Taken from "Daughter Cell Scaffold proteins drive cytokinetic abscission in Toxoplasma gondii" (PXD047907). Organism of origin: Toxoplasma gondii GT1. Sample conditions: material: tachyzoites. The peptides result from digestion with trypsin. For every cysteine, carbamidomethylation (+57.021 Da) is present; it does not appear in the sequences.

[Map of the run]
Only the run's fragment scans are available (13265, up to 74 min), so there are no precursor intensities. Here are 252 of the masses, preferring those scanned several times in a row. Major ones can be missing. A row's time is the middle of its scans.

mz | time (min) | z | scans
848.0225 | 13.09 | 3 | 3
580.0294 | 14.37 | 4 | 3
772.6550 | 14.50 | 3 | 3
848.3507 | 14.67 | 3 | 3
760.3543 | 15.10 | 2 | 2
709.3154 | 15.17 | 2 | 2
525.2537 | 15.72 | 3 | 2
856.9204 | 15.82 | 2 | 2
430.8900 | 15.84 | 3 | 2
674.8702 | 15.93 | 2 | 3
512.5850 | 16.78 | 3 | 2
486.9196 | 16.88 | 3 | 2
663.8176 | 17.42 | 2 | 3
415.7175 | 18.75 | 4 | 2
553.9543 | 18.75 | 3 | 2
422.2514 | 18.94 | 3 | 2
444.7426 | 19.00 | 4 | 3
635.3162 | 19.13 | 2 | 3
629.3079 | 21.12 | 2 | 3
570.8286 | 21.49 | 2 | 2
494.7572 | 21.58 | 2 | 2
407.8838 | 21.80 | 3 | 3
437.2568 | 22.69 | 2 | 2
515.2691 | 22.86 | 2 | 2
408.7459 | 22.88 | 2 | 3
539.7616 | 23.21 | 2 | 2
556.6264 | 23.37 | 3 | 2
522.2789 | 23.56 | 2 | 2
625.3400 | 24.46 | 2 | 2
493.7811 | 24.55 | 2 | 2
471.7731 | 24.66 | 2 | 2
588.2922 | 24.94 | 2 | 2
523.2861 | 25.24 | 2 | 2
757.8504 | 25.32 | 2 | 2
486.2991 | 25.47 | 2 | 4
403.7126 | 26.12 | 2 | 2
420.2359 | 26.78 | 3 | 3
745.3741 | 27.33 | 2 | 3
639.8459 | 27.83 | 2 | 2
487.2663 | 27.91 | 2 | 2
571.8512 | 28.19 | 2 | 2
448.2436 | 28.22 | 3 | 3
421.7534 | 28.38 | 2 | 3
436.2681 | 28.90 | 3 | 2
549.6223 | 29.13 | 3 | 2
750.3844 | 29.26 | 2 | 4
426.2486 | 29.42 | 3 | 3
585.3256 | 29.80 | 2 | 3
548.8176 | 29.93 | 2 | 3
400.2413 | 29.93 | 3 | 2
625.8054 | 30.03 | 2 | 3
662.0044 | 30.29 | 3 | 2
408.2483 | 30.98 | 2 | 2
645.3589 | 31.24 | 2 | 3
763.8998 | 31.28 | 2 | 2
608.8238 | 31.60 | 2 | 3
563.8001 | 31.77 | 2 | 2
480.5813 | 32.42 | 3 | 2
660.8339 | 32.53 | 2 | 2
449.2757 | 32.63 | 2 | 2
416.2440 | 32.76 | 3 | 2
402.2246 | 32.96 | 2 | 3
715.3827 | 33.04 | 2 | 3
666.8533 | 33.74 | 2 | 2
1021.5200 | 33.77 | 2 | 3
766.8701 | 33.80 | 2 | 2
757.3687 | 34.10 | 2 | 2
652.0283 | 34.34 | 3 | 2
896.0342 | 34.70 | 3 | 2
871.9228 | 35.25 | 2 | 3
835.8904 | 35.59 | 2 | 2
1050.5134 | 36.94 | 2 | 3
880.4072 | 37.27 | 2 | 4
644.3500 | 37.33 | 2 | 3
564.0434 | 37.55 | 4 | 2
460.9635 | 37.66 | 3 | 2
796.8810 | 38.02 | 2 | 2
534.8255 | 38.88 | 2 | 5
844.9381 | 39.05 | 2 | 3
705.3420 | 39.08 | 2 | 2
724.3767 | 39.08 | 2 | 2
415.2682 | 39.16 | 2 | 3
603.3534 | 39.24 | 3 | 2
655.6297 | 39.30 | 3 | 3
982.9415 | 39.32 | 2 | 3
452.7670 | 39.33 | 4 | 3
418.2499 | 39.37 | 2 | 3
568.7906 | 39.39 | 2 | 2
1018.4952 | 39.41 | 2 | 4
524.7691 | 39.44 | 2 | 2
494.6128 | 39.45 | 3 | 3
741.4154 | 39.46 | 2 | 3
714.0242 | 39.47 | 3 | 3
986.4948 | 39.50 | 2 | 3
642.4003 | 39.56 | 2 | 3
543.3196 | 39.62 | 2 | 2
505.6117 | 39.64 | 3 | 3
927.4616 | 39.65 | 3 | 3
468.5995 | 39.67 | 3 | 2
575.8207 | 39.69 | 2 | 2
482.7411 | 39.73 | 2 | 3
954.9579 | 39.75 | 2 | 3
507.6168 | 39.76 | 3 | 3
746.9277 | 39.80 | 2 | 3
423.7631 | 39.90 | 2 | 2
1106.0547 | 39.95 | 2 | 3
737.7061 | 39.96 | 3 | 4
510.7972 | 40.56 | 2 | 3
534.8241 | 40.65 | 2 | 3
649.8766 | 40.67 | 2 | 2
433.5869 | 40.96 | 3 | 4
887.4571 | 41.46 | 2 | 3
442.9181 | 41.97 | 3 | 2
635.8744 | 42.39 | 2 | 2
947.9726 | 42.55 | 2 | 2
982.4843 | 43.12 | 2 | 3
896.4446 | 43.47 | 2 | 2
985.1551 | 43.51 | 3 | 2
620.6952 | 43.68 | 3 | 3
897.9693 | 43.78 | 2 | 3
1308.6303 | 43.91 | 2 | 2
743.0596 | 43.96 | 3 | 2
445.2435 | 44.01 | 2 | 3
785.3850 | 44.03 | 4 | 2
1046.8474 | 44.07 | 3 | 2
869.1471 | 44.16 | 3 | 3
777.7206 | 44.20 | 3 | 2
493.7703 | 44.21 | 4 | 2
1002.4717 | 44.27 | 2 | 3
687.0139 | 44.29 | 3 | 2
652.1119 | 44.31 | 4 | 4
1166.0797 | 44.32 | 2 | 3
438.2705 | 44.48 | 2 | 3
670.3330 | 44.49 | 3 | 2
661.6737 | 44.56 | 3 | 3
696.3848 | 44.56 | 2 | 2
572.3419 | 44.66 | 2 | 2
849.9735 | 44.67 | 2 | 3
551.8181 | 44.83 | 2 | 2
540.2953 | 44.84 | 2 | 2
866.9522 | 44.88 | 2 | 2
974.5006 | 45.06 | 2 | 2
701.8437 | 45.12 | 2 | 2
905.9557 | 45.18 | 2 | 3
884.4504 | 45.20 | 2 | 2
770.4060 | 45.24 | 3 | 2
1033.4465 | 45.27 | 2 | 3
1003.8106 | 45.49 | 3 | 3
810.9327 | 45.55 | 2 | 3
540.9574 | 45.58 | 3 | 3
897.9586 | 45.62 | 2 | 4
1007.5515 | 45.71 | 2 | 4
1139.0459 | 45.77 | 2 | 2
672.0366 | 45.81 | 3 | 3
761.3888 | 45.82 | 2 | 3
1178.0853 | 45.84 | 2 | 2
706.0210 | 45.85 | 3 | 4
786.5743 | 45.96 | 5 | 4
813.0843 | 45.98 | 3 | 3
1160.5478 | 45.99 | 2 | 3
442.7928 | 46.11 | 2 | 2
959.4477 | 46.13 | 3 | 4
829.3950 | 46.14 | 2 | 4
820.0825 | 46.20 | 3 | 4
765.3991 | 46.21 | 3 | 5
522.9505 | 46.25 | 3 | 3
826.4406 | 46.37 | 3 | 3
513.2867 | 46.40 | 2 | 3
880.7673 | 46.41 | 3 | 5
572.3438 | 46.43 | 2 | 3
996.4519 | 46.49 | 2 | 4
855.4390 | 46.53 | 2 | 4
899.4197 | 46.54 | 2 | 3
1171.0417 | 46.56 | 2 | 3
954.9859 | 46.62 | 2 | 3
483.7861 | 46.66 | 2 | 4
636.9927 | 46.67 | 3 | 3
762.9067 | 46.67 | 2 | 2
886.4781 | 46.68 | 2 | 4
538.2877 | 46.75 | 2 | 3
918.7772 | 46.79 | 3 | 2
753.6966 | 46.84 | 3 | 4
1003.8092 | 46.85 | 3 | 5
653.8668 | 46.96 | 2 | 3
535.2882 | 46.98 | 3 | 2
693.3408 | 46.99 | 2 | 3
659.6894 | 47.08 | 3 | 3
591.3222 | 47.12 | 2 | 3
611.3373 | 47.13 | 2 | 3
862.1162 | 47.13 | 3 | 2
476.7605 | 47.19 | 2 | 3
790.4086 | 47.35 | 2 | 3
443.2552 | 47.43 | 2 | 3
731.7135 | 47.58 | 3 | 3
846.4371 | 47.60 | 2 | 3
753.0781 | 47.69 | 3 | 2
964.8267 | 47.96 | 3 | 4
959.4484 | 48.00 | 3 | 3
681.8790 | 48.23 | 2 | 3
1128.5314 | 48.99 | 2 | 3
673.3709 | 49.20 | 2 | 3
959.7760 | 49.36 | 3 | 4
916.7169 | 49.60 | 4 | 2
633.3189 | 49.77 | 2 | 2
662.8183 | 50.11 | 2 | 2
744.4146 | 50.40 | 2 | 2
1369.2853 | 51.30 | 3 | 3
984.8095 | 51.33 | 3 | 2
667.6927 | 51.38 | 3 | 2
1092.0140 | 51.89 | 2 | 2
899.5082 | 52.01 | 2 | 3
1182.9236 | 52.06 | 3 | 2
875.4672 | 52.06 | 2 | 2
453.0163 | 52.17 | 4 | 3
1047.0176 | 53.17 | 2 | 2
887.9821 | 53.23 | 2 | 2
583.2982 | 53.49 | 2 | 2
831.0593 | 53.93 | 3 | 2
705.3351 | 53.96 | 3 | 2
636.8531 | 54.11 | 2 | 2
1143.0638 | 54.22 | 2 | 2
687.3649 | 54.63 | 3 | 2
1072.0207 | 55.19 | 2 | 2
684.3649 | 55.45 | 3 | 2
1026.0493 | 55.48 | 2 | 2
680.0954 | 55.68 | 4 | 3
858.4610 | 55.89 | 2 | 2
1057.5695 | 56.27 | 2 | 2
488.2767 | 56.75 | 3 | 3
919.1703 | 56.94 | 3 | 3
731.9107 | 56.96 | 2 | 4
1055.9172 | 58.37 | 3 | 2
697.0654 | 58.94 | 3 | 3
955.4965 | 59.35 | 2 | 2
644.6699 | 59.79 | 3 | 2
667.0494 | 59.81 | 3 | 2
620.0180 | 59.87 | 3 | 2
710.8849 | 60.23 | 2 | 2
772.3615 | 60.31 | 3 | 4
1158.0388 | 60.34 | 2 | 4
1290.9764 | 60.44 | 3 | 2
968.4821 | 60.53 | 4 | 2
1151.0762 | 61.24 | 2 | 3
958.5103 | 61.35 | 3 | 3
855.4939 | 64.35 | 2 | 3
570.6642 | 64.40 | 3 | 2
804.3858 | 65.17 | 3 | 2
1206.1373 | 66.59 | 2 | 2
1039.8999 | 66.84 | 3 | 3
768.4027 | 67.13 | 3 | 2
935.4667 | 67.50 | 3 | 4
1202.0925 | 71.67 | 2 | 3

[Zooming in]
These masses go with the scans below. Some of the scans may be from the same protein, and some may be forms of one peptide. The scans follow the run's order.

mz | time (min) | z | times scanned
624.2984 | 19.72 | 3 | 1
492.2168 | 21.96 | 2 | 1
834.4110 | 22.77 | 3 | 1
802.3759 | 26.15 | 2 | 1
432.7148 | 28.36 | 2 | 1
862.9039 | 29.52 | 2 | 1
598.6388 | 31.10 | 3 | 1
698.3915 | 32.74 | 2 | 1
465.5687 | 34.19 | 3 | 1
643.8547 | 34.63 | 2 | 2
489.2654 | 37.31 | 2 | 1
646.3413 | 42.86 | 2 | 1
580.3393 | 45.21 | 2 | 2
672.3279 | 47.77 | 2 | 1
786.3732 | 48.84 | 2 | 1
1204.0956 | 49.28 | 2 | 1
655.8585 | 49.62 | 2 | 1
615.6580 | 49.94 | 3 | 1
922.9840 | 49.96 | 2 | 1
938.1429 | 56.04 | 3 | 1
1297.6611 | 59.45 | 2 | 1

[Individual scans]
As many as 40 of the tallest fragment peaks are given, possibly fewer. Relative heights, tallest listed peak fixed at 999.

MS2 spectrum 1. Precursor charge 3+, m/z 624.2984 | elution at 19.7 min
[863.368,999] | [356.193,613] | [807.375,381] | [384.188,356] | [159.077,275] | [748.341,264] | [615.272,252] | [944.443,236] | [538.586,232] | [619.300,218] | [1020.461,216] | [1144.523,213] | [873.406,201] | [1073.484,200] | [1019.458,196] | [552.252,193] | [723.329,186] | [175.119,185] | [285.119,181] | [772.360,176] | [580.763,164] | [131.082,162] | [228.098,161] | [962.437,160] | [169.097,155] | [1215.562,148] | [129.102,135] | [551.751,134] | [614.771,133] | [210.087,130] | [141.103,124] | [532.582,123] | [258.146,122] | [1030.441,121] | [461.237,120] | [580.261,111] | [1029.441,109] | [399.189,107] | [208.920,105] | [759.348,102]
Peptide candidates:
- SAVPATEAAEATSSHGQEK (99%)
Identified fragments: 129.102 y1-H2O, 131.082 a2, 159.077 b2, 258.146 b3, 399.189 int(PATE), 461.237 y4, 538.586 y16+++, 723.329 y14++, 772.360 y7, 807.375 y16++, 873.406 y8, 944.443 y9, 1073.484 y10, 1144.523 y11, 1215.562 y12

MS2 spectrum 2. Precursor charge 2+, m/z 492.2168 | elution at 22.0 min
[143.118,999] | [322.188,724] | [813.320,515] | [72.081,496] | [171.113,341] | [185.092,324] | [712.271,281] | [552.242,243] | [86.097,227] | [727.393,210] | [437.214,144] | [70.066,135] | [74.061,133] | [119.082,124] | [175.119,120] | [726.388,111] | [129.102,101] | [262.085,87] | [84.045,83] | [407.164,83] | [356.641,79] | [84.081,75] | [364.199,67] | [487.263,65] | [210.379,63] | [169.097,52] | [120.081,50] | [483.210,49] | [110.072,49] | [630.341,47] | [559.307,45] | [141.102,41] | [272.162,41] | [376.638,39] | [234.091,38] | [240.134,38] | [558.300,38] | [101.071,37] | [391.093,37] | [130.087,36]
Peptide candidates:
- AVTCDDFR (99%)
Identified fragments: 72.081 imm V, 74.061 imm T, 120.081 imm F, 143.118 a2, 171.113 b2, 175.119 y1, 234.091 int(TC-CO), 262.085 int(TC), 272.162 b3, 322.188 y2, 356.641 y5++, 391.093 int(CDD), 407.164 y6++, 437.214 y3, 483.210 precursor-H2O++, 552.242 y4, 712.271 y5, 813.320 y6

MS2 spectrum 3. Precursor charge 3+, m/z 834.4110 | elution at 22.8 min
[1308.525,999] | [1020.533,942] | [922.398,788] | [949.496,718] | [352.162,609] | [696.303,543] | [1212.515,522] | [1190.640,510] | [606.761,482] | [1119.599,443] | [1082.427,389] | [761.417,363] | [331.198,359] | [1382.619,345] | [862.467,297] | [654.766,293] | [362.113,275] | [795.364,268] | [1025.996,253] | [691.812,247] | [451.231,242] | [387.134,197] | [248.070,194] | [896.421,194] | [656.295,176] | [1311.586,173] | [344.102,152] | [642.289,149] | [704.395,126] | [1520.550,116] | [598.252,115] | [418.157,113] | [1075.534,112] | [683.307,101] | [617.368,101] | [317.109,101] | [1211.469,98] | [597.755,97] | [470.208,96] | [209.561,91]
Peptide candidates:
- DVHVGSAETSNDVAVASTGSGTKPSK (99%)
Identified fragments: 317.109 int(SND), 331.198 y3, 352.162 b3, 418.157 int(TSND), 451.231 b4, 597.755 b12-H2O++, 598.252 b12-NH3++, 606.761 b12++, 617.368 y6, 656.295 b13++, 691.812 b14++, 704.395 y7, 761.417 y8, 795.364 b8, 862.467 y9, 896.421 b9, 949.496 y10, 1020.533 y11, 1025.996 y22++, 1075.534 y23++, 1119.599 y12, 1190.640 y13, 1212.515 b12, 1311.586 b13, 1382.619 b14
Likely co-fragmented peptide: CSNPECPEPECYK (2+), giving 248.070 b2, 362.113 b3, 470.208 y3, 696.303 y5, 922.398 y7, 1082.427 y8, 1211.469 y9, 1308.525 y10

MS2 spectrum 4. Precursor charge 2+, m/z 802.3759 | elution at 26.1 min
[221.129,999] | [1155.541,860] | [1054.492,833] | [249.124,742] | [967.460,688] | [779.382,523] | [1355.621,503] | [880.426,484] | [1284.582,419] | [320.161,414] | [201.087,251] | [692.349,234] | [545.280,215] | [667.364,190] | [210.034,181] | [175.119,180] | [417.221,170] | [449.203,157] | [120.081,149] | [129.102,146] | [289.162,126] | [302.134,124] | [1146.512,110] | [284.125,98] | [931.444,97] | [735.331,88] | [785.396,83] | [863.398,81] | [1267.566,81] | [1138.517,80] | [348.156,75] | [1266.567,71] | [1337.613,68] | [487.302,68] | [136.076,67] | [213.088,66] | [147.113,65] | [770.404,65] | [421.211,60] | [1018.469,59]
Peptide candidates:
- TFAETSSTSFQQNR (99%)
Identified fragments: 120.081 imm F, 175.119 y1, 201.087 int(AE), 221.129 a2, 249.124 b2, 284.125 int(AET-H2O), 289.162 y2, 302.134 int(AET), 320.161 b3, 348.156 int(FAE), 417.221 y3, 421.211 a4, 449.203 b4, 545.280 y4, 692.349 y5, 779.382 y6, 863.398 y7-NH3, 880.426 y7, 967.460 y8, 1054.492 y9, 1138.517 y10-NH3, 1155.541 y10, 1266.567 y11-H2O, 1267.566 y11-NH3, 1284.582 y11, 1337.613 y12-H2O, 1355.621 y12

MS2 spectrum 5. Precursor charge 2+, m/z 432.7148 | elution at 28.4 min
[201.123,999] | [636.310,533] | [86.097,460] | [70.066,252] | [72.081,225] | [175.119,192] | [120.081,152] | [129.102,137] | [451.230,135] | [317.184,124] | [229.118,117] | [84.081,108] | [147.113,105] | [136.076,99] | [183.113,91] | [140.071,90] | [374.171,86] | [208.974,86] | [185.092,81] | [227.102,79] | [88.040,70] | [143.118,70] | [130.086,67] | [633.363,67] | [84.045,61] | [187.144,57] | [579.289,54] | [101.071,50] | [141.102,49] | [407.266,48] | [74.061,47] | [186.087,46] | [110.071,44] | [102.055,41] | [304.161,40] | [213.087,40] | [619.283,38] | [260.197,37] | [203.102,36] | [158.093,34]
Peptide candidates:
- DLGQFER (90%)
Identified fragments: 84.045 imm E-H2O, 86.097 imm L/I, 88.040 a1, 101.071 imm Q, 102.055 imm E, 120.081 imm F, 158.093 y1-NH3, 175.119 y1, 186.087 int(GQ), 201.123 a2, 229.118 b2, 304.161 y2, 451.230 y3, 579.289 y4, 619.283 y5-NH3, 636.310 y5

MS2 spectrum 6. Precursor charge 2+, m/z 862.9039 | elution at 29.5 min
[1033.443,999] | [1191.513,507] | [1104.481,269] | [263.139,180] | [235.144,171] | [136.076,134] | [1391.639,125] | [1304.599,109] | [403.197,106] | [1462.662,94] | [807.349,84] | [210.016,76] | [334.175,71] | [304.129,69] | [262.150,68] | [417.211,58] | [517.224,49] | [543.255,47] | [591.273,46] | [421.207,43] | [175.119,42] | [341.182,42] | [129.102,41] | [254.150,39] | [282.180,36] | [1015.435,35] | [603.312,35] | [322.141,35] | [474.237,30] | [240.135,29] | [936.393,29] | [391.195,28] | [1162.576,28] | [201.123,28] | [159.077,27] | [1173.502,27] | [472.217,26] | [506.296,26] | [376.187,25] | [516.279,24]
Peptide candidates:
- VYASLSAPESEAEESR (99%)
Identified fragments: 136.076 imm Y, 159.077 int(AS), 175.119 y1, 201.123 int(SL), 235.144 a2, 262.150 y2, 263.139 b2, 304.129 int(YAS-H2O), 322.141 int(YAS), 334.175 b3, 391.195 y3, 403.197 b4-H2O, 421.207 b4, 516.279 b5-H2O, 517.224 y9++, 591.273 y5, 603.312 b6-H2O, 807.349 y7, 936.393 y8, 1015.435 y9-H2O, 1033.443 y9, 1104.481 y10, 1173.502 y11-H2O, 1191.513 y11, 1304.599 y12, 1391.639 y13, 1462.662 y14

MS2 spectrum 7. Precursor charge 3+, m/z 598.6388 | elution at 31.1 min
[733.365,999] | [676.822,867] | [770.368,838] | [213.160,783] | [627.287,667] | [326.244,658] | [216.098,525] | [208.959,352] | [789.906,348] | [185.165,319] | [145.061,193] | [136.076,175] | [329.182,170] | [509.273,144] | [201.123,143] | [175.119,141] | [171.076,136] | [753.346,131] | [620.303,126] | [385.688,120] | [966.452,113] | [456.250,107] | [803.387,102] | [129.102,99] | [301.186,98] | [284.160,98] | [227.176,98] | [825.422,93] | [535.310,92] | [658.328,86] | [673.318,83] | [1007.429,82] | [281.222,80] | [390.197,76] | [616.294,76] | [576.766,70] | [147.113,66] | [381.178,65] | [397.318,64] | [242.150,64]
Peptide candidates:
- SGALLVTQCEAEGFRR (99%)
Identified fragments: 145.061 b2, 175.119 y1, 185.165 int(LV-CO), 201.123 int(VT), 213.160 int(LV), 216.098 b3, 227.176 int(LL), 242.150 int(GAL), 301.186 a4, 326.244 int(LLV), 329.182 b4, 535.310 y4, 576.766 y9++, 627.287 y10++, 676.822 y11++, 733.365 y12++, 789.906 y13++, 825.422 y14++, 1007.429 y8-NH3

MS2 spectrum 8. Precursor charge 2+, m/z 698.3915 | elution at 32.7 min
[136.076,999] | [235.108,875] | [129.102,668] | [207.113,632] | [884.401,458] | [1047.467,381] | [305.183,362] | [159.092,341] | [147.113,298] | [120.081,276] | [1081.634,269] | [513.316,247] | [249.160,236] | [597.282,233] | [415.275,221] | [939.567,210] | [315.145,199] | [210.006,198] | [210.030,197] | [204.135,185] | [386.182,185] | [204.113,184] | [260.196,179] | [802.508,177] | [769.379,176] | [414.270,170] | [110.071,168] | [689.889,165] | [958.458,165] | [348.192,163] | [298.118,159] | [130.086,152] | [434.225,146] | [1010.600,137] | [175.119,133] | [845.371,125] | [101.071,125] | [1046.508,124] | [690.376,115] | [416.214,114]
Peptide candidates:
- WQAAHTLASGLLK (99%)
Identified fragments: 101.071 imm Q, 110.071 imm H, 129.102 y1-H2O, 130.086 y1-NH3, 147.113 y1, 159.092 imm W, 260.196 y2, 298.118 b2-NH3, 315.145 b2, 386.182 b3, 802.508 y8, 939.567 y9, 1010.600 y10, 1081.634 y11

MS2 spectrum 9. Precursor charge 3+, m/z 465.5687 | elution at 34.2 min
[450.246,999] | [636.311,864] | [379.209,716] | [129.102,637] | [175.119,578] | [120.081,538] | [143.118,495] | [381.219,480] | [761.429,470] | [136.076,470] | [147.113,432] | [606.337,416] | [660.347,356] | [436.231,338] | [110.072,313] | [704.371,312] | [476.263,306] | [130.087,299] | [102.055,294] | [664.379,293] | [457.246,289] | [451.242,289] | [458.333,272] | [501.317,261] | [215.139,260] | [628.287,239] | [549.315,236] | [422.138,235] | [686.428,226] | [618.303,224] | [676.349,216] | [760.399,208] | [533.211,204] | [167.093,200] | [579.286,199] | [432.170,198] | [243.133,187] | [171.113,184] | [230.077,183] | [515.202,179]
Peptide candidates:
- MYHTLLGEAGFR (99%)
Identified fragments: 102.055 imm E, 110.072 imm H, 120.081 imm F, 136.076 imm Y, 143.118 int(LG-CO), 171.113 int(LG), 175.119 y1, 215.139 int(TL), 379.209 y3, 432.170 b3, 450.246 y4, 515.202 b4-H2O, 579.286 y5, 618.303 y6-H2O, 628.287 b5-H2O, 636.311 y6

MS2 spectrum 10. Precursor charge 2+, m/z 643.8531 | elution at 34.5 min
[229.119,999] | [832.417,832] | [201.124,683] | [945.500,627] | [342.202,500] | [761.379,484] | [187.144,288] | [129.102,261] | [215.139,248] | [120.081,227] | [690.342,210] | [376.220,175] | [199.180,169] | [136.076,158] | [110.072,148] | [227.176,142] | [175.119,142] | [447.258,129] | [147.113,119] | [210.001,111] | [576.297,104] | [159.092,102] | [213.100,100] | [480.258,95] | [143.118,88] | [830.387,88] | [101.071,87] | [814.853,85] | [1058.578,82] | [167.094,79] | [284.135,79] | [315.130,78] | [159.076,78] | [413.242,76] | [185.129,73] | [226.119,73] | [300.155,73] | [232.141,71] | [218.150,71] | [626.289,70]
Peptide candidates: no peptide assigned

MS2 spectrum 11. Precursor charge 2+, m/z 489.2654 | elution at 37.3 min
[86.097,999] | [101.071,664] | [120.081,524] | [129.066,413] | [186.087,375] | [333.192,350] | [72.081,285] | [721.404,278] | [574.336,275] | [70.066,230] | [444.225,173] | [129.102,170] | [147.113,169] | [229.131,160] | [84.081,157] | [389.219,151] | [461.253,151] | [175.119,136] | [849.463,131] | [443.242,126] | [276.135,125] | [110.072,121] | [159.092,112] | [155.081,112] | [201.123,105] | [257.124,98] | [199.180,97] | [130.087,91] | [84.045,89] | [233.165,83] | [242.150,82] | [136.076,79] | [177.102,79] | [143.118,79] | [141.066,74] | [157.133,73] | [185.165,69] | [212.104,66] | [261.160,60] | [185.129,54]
Peptide candidates:
- GAGAFLQWK (99%)
Identified fragments: 84.045 imm Q-NH3, 84.081 imm K-NH3, 86.097 imm L/I, 101.071 a2, 120.081 imm F, 129.066 b2, 129.102 y1-H2O, 130.087 y1-NH3, 147.113 y1, 159.092 imm W, 186.087 b3, 229.131 a4, 233.165 int(FL-CO), 242.150 int(LQ), 257.124 b4, 261.160 int(FL), 276.135 int(GAF), 333.192 y2, 389.219 int(FLQ), 443.242 y3-H2O, 444.225 y3-NH3, 461.253 y3, 574.336 y4, 721.404 y5, 849.463 y7

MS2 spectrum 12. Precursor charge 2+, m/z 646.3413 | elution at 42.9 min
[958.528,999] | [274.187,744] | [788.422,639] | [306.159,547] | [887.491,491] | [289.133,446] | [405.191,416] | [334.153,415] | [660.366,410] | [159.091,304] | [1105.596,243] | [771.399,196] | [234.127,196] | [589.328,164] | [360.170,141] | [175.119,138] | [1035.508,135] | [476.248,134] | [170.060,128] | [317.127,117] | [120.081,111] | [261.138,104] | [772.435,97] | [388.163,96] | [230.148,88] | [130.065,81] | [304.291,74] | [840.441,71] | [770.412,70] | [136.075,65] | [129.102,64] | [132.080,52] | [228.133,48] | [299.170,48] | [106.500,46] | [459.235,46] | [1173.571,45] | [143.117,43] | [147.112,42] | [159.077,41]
Peptide candidates:
- WFAVQALSDVR (99%)
Identified fragments: 120.081 imm F, 159.091 imm W, 175.119 y1, 228.133 int(VQ), 274.187 y2, 299.170 int(AVQ), 306.159 a2, 334.153 b2, 405.191 b3, 476.248 y4, 589.328 y5, 660.366 y6, 770.412 y7-H2O, 771.399 y7-NH3, 788.422 y7, 887.491 y8, 958.528 y9, 1105.596 y10

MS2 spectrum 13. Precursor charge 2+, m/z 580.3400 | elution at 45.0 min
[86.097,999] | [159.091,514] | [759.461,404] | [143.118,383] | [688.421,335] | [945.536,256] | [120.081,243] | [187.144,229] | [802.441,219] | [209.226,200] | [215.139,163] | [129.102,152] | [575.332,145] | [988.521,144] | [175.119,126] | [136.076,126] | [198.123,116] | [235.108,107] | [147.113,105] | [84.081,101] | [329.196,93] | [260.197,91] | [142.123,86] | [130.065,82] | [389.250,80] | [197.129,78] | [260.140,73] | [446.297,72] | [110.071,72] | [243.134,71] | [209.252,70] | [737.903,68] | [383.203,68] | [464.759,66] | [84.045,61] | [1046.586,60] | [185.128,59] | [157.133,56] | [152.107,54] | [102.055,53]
Peptide candidates:
- LTWALESVLK (99%)
Identified fragments: 84.045 imm E-H2O, 84.081 imm K-NH3, 86.097 imm L/I, 102.055 imm E, 129.102 y1-H2O, 147.113 y1, 157.133 int(AL-CO), 159.091 imm W, 185.128 int(AL), 187.144 a2, 197.129 b2-H2O, 215.139 b2, 243.134 int(LE), 260.197 y2, 383.203 b3-H2O, 446.297 y4, 464.759 y8-NH3++, 688.421 y6, 759.461 y7, 945.536 y8, 1046.586 y9

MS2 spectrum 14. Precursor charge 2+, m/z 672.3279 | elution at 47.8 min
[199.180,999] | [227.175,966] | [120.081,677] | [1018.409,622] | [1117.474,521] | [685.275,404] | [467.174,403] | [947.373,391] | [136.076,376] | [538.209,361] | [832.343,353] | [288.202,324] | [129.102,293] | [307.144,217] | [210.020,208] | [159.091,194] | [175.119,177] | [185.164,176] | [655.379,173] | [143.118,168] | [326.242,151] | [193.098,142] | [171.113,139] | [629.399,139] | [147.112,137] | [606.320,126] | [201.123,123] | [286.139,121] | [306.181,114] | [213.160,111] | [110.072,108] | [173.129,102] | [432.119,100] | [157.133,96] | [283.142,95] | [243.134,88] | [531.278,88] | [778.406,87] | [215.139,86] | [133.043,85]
Peptide candidates:
- LLVADFFACCK (99%)
Identified fragments: 120.081 imm F, 129.102 y1-H2O, 133.043 imm C(cam), 143.118 int(VA-CO), 147.112 y1, 171.113 int(VA), 185.164 int(LV-CO), 199.180 a2, 213.160 int(LV), 227.175 b2, 286.139 int(VAD), 307.144 y2, 326.242 b3, 467.174 y3, 538.209 y4, 685.275 y5, 832.343 y6, 947.373 y7, 1018.409 y8, 1117.474 y9

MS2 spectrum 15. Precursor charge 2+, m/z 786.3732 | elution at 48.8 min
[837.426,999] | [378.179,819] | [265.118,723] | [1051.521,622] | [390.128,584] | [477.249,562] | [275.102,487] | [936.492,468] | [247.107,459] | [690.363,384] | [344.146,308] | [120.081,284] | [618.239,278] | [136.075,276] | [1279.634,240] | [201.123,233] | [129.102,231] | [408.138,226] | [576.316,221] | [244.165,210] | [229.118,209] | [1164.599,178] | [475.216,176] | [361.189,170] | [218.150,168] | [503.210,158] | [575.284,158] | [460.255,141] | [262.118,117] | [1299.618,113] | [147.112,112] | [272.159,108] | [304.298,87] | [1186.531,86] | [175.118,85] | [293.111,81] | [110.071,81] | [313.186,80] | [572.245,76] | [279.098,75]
Peptide candidates:
- EYDLDVFNVVCAK (99%)
Identified fragments: 120.081 imm F, 129.102 y1-H2O, 136.075 imm Y, 147.112 y1, 201.123 y2-NH3, 218.150 y2, 229.118 int(DL), 262.118 int(FN), 265.118 a2, 275.102 b2-H2O, 279.098 int(YD), 293.111 b2, 313.186 int(NVV), 344.146 int(DLD), 378.179 y3, 390.128 b3-H2O, 408.138 b3, 460.255 int(VFNV), 477.249 y4, 503.210 b4-H2O, 576.316 y5, 618.239 b5-H2O, 690.363 y6, 837.426 y7, 936.492 y8, 1051.521 y9, 1164.599 y10, 1279.634 y11

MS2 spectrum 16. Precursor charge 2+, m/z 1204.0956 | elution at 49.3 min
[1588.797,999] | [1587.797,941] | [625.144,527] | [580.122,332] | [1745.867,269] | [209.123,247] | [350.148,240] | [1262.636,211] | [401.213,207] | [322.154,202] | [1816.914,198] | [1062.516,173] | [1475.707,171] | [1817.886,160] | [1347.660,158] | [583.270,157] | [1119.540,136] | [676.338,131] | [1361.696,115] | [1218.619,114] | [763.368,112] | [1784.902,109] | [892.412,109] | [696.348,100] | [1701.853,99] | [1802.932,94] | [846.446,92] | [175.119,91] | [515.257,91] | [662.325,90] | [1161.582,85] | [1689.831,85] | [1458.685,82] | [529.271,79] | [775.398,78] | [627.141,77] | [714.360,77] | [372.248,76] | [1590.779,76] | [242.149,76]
Peptide candidates:
- WYLQAGTPEVTVSEAVFQPER (99%)
Identified fragments: 175.119 y1, 242.149 int(LQ), 322.154 a2, 350.148 b2, 401.213 y3, 529.271 y4, 662.325 b5, 676.338 y5, 775.398 y6, 846.446 y7, 1062.516 y9, 1161.582 y10, 1262.636 y11, 1361.696 y12, 1587.797 y14, 1588.797 y14 isotope, 1745.867 y16, 1816.914 y17

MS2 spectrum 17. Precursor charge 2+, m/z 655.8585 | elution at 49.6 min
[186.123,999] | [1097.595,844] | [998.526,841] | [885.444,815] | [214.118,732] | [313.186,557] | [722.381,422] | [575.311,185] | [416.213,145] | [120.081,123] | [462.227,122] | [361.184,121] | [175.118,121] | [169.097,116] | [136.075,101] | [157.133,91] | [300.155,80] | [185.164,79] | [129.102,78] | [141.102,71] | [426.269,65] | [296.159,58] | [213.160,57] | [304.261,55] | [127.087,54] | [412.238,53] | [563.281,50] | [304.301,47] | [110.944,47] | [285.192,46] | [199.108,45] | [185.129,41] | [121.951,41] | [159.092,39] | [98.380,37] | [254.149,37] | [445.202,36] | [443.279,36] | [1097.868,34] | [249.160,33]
Peptide candidates:
- NVVLYFLTGER (99%)
Identified fragments: 120.081 imm F, 136.075 imm Y, 175.118 y1, 185.164 int(VL-CO), 186.123 a2, 213.160 int(VL), 214.118 b2, 285.192 a3, 296.159 b3-NH3, 313.186 b3, 361.184 y3, 426.269 b4, 445.202 y4-NH3, 462.227 y4, 575.311 y5, 722.381 y6, 885.444 y7, 998.526 y8, 1097.595 y9

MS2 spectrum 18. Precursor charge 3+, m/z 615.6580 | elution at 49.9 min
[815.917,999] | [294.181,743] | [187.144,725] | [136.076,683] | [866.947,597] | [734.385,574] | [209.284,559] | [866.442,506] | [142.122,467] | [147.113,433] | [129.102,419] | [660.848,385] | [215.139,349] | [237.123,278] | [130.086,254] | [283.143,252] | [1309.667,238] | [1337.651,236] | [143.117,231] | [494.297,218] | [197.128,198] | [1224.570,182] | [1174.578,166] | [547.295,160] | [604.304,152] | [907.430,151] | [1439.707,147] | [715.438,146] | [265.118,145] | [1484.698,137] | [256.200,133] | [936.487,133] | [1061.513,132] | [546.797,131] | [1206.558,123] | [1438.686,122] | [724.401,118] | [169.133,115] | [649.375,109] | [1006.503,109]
Peptide candidates:
- ITYFLDRPDVMSLFK (99%)
Identified fragments: 129.102 y1-H2O, 130.086 y1-NH3, 136.076 imm Y, 147.113 y1, 187.144 a2, 197.128 b2-H2O, 215.139 b2, 237.123 int(TY-CO), 265.118 int(TY), 294.181 y2, 494.297 y4, 546.797 y9++, 547.295 y9++ isotope, 604.304 y10++, 660.848 y11++, 724.401 y6, 734.385 y12++, 815.917 y13++, 866.442 y14++, 866.947 y14++ isotope, 936.487 y8

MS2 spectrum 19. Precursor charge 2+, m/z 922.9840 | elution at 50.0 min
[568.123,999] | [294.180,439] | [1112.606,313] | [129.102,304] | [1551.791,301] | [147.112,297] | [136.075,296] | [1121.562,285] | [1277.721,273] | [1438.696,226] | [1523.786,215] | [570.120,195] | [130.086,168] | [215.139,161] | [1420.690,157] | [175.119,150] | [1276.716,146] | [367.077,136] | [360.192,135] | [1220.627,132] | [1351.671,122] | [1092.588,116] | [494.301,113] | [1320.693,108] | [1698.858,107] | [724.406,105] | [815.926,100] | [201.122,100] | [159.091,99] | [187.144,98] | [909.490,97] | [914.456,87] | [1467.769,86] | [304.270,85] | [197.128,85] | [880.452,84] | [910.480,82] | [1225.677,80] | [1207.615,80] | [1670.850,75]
The same neutral mass as scan 18, at another charge and at about the same time. The peaks in common include that scan's b2, y1, y2, y4, y6 and y13++.
Peptide candidates:
- ITYFLDRPDVMSLFK (99%)
Identified fragments: 129.102 y1-H2O, 130.086 y1-NH3, 136.075 imm Y, 147.112 y1, 187.144 a2, 197.128 b2-H2O, 201.122 int(SL), 215.139 b2, 294.180 y2, 360.192 b3-H2O, 494.301 y4, 724.406 y6, 815.926 y13++, 909.490 b7, 1092.588 y9, 1121.562 b9, 1207.615 y10, 1220.627 b10, 1320.693 y11, 1351.671 b11, 1420.690 b12-H2O, 1438.696 b12, 1467.769 y12, 1523.786 a13, 1551.791 b13, 1670.850 a14, 1698.858 b14

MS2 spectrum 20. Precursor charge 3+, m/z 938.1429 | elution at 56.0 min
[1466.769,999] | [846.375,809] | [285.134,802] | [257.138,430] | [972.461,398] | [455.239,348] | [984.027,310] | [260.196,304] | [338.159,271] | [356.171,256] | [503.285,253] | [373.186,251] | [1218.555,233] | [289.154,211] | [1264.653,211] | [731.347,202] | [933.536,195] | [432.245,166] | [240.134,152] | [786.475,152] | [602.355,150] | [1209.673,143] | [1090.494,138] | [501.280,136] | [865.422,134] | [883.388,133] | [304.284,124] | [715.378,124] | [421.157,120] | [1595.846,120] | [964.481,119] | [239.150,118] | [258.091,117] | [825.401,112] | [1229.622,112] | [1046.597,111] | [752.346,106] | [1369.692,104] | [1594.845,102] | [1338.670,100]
Peptide candidates:
- HFAVFEDPFQKPCYLFALVAGDLK (99%)
Identified fragments: 257.138 a2, 258.091 int(PC), 260.196 y2, 285.134 b2, 338.159 b3-H2O, 356.171 b3, 373.186 int(PFQ), 432.245 y4, 455.239 b4, 501.280 int(PFQK), 503.285 y5, 602.355 y6, 731.347 b6, 752.346 int(PCYLFA), 786.475 y8, 846.375 b7, 933.536 y9, 984.027 y17++, 1090.494 b9, 1209.673 y11, 1218.555 b10, 1264.653 y22++, 1369.692 y12, 1466.769 y13, 1594.845 y14, 1595.846 y14 isotope

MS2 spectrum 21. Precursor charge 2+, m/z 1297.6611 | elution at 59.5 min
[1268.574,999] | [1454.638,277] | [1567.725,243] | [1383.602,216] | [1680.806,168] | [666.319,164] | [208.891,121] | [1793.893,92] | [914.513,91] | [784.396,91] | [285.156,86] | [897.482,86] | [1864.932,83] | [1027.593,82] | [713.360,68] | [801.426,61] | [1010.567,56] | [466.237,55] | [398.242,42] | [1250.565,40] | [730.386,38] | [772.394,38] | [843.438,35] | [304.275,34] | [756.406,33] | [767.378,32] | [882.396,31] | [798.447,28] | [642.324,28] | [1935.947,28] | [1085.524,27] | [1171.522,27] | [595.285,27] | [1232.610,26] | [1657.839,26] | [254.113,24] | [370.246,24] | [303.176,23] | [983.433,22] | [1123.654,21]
Peptide candidates:
- GLNIFNAALLLADPSTTTDAEYQR (99%)
Identified fragments: 285.156 b3, 303.176 y2, 370.246 a4, 398.242 b4, 466.237 y3, 595.285 y4, 642.324 b6-NH3, 666.319 y5, 713.360 b7-NH3, 730.386 b7, 784.396 b8-NH3, 801.426 b8, 882.396 y7, 897.482 b9-NH3, 914.513 b9, 1010.567 b10-NH3, 1027.593 b10, 1123.654 b11-NH3, 1171.522 y10, 1250.565 y11-H2O, 1268.574 y11, 1383.602 y12, 1454.638 y13, 1567.725 y14, 1680.806 y15, 1793.893 y16, 1864.932 y17

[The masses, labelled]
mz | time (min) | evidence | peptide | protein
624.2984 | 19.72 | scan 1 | SAVPATEAAEATSSHGQEK | Putative replication factor C, subunit 5 (S7VWW6)
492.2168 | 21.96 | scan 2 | AVTCDDFR | Putative aminopeptidase N (A0A7J6K0L4)
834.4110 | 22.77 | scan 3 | DVHVGSAETSNDVAVASTGSGTKPSK | Uncharacterized protein (A0A125YNL0)
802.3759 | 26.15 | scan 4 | TFAETSSTSFQQNR | Putative replication factor C, subunit 5 (S7VWW6)
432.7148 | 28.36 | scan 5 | DLGQFER | Putative aminopeptidase N (A0A7J6K0L4)
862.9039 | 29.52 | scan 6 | VYASLSAPESEAEESR | Putative aminopeptidase N (A0A7J6K0L4)
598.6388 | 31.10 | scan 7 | SGALLVTQCEAEGFRR | Putative aminopeptidase N (A0A7J6K0L4)
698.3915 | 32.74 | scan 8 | WQAAHTLASGLLK | Putative aminopeptidase N (A0A7J6K0L4)
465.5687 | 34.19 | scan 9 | MYHTLLGEAGFR | Putative aminopeptidase N (A0A7J6K0L4)
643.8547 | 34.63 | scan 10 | unassigned | -
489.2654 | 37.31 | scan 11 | GAGAFLQWK | Putative aminopeptidase N (A0A7J6K0L4)
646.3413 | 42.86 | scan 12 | WFAVQALSDVR | Putative aminopeptidase N (A0A7J6K0L4)
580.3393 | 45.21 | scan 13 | LTWALESVLK | Putative aminopeptidase N (A0A7J6K0L4)
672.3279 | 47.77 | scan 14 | LLVADFFACCK | Putative replication factor C, subunit 5 (S7VWW6)
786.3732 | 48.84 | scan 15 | EYDLDVFNVVCAK | Putative aminopeptidase N (A0A7J6K0L4)
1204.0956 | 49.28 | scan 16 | WYLQAGTPEVTVSEAVFQPER | Putative aminopeptidase N (A0A7J6K0L4)
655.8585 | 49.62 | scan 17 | NVVLYFLTGER | Putative aminopeptidase N (A0A7J6K0L4)
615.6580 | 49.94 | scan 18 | ITYFLDRPDVMSLFK | Putative aminopeptidase N (A0A7J6K0L4)
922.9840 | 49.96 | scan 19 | ITYFLDRPDVMSLFK | Putative aminopeptidase N (A0A7J6K0L4)
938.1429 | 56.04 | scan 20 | HFAVFEDPFQKPCYLFALVAGDLK | Putative aminopeptidase N (A0A7J6K0L4)
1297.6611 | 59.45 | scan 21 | GLNIFNAALLLADPSTTTDAEYQR | Putative aminopeptidase N (A0A7J6K0L4)

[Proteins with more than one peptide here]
- Scans 1, 4 and 14: 3 peptides of Putative replication factor C, subunit 5 (TGGT1_213000, S7VWW6). These scans cover residues 101-114, 120-138 and 283-293 of its 372 residues.
- Scans 2, 5, 6, 7, 8, 9, 11, 12, 13, 15, 16, 17, 18, 19, 20 and 21: 15 peptides of Putative aminopeptidase N (TGRH88_044150, A0A7J6K0L4). These scans cover residues 648-678, 710-733, 761-770, 782-794, 805-828, 928-939, 953-960, 970-997, 1099-1111, 1198-1213, 1225-1235, 1292-1302 and 1367-1375 of its 1419 residues.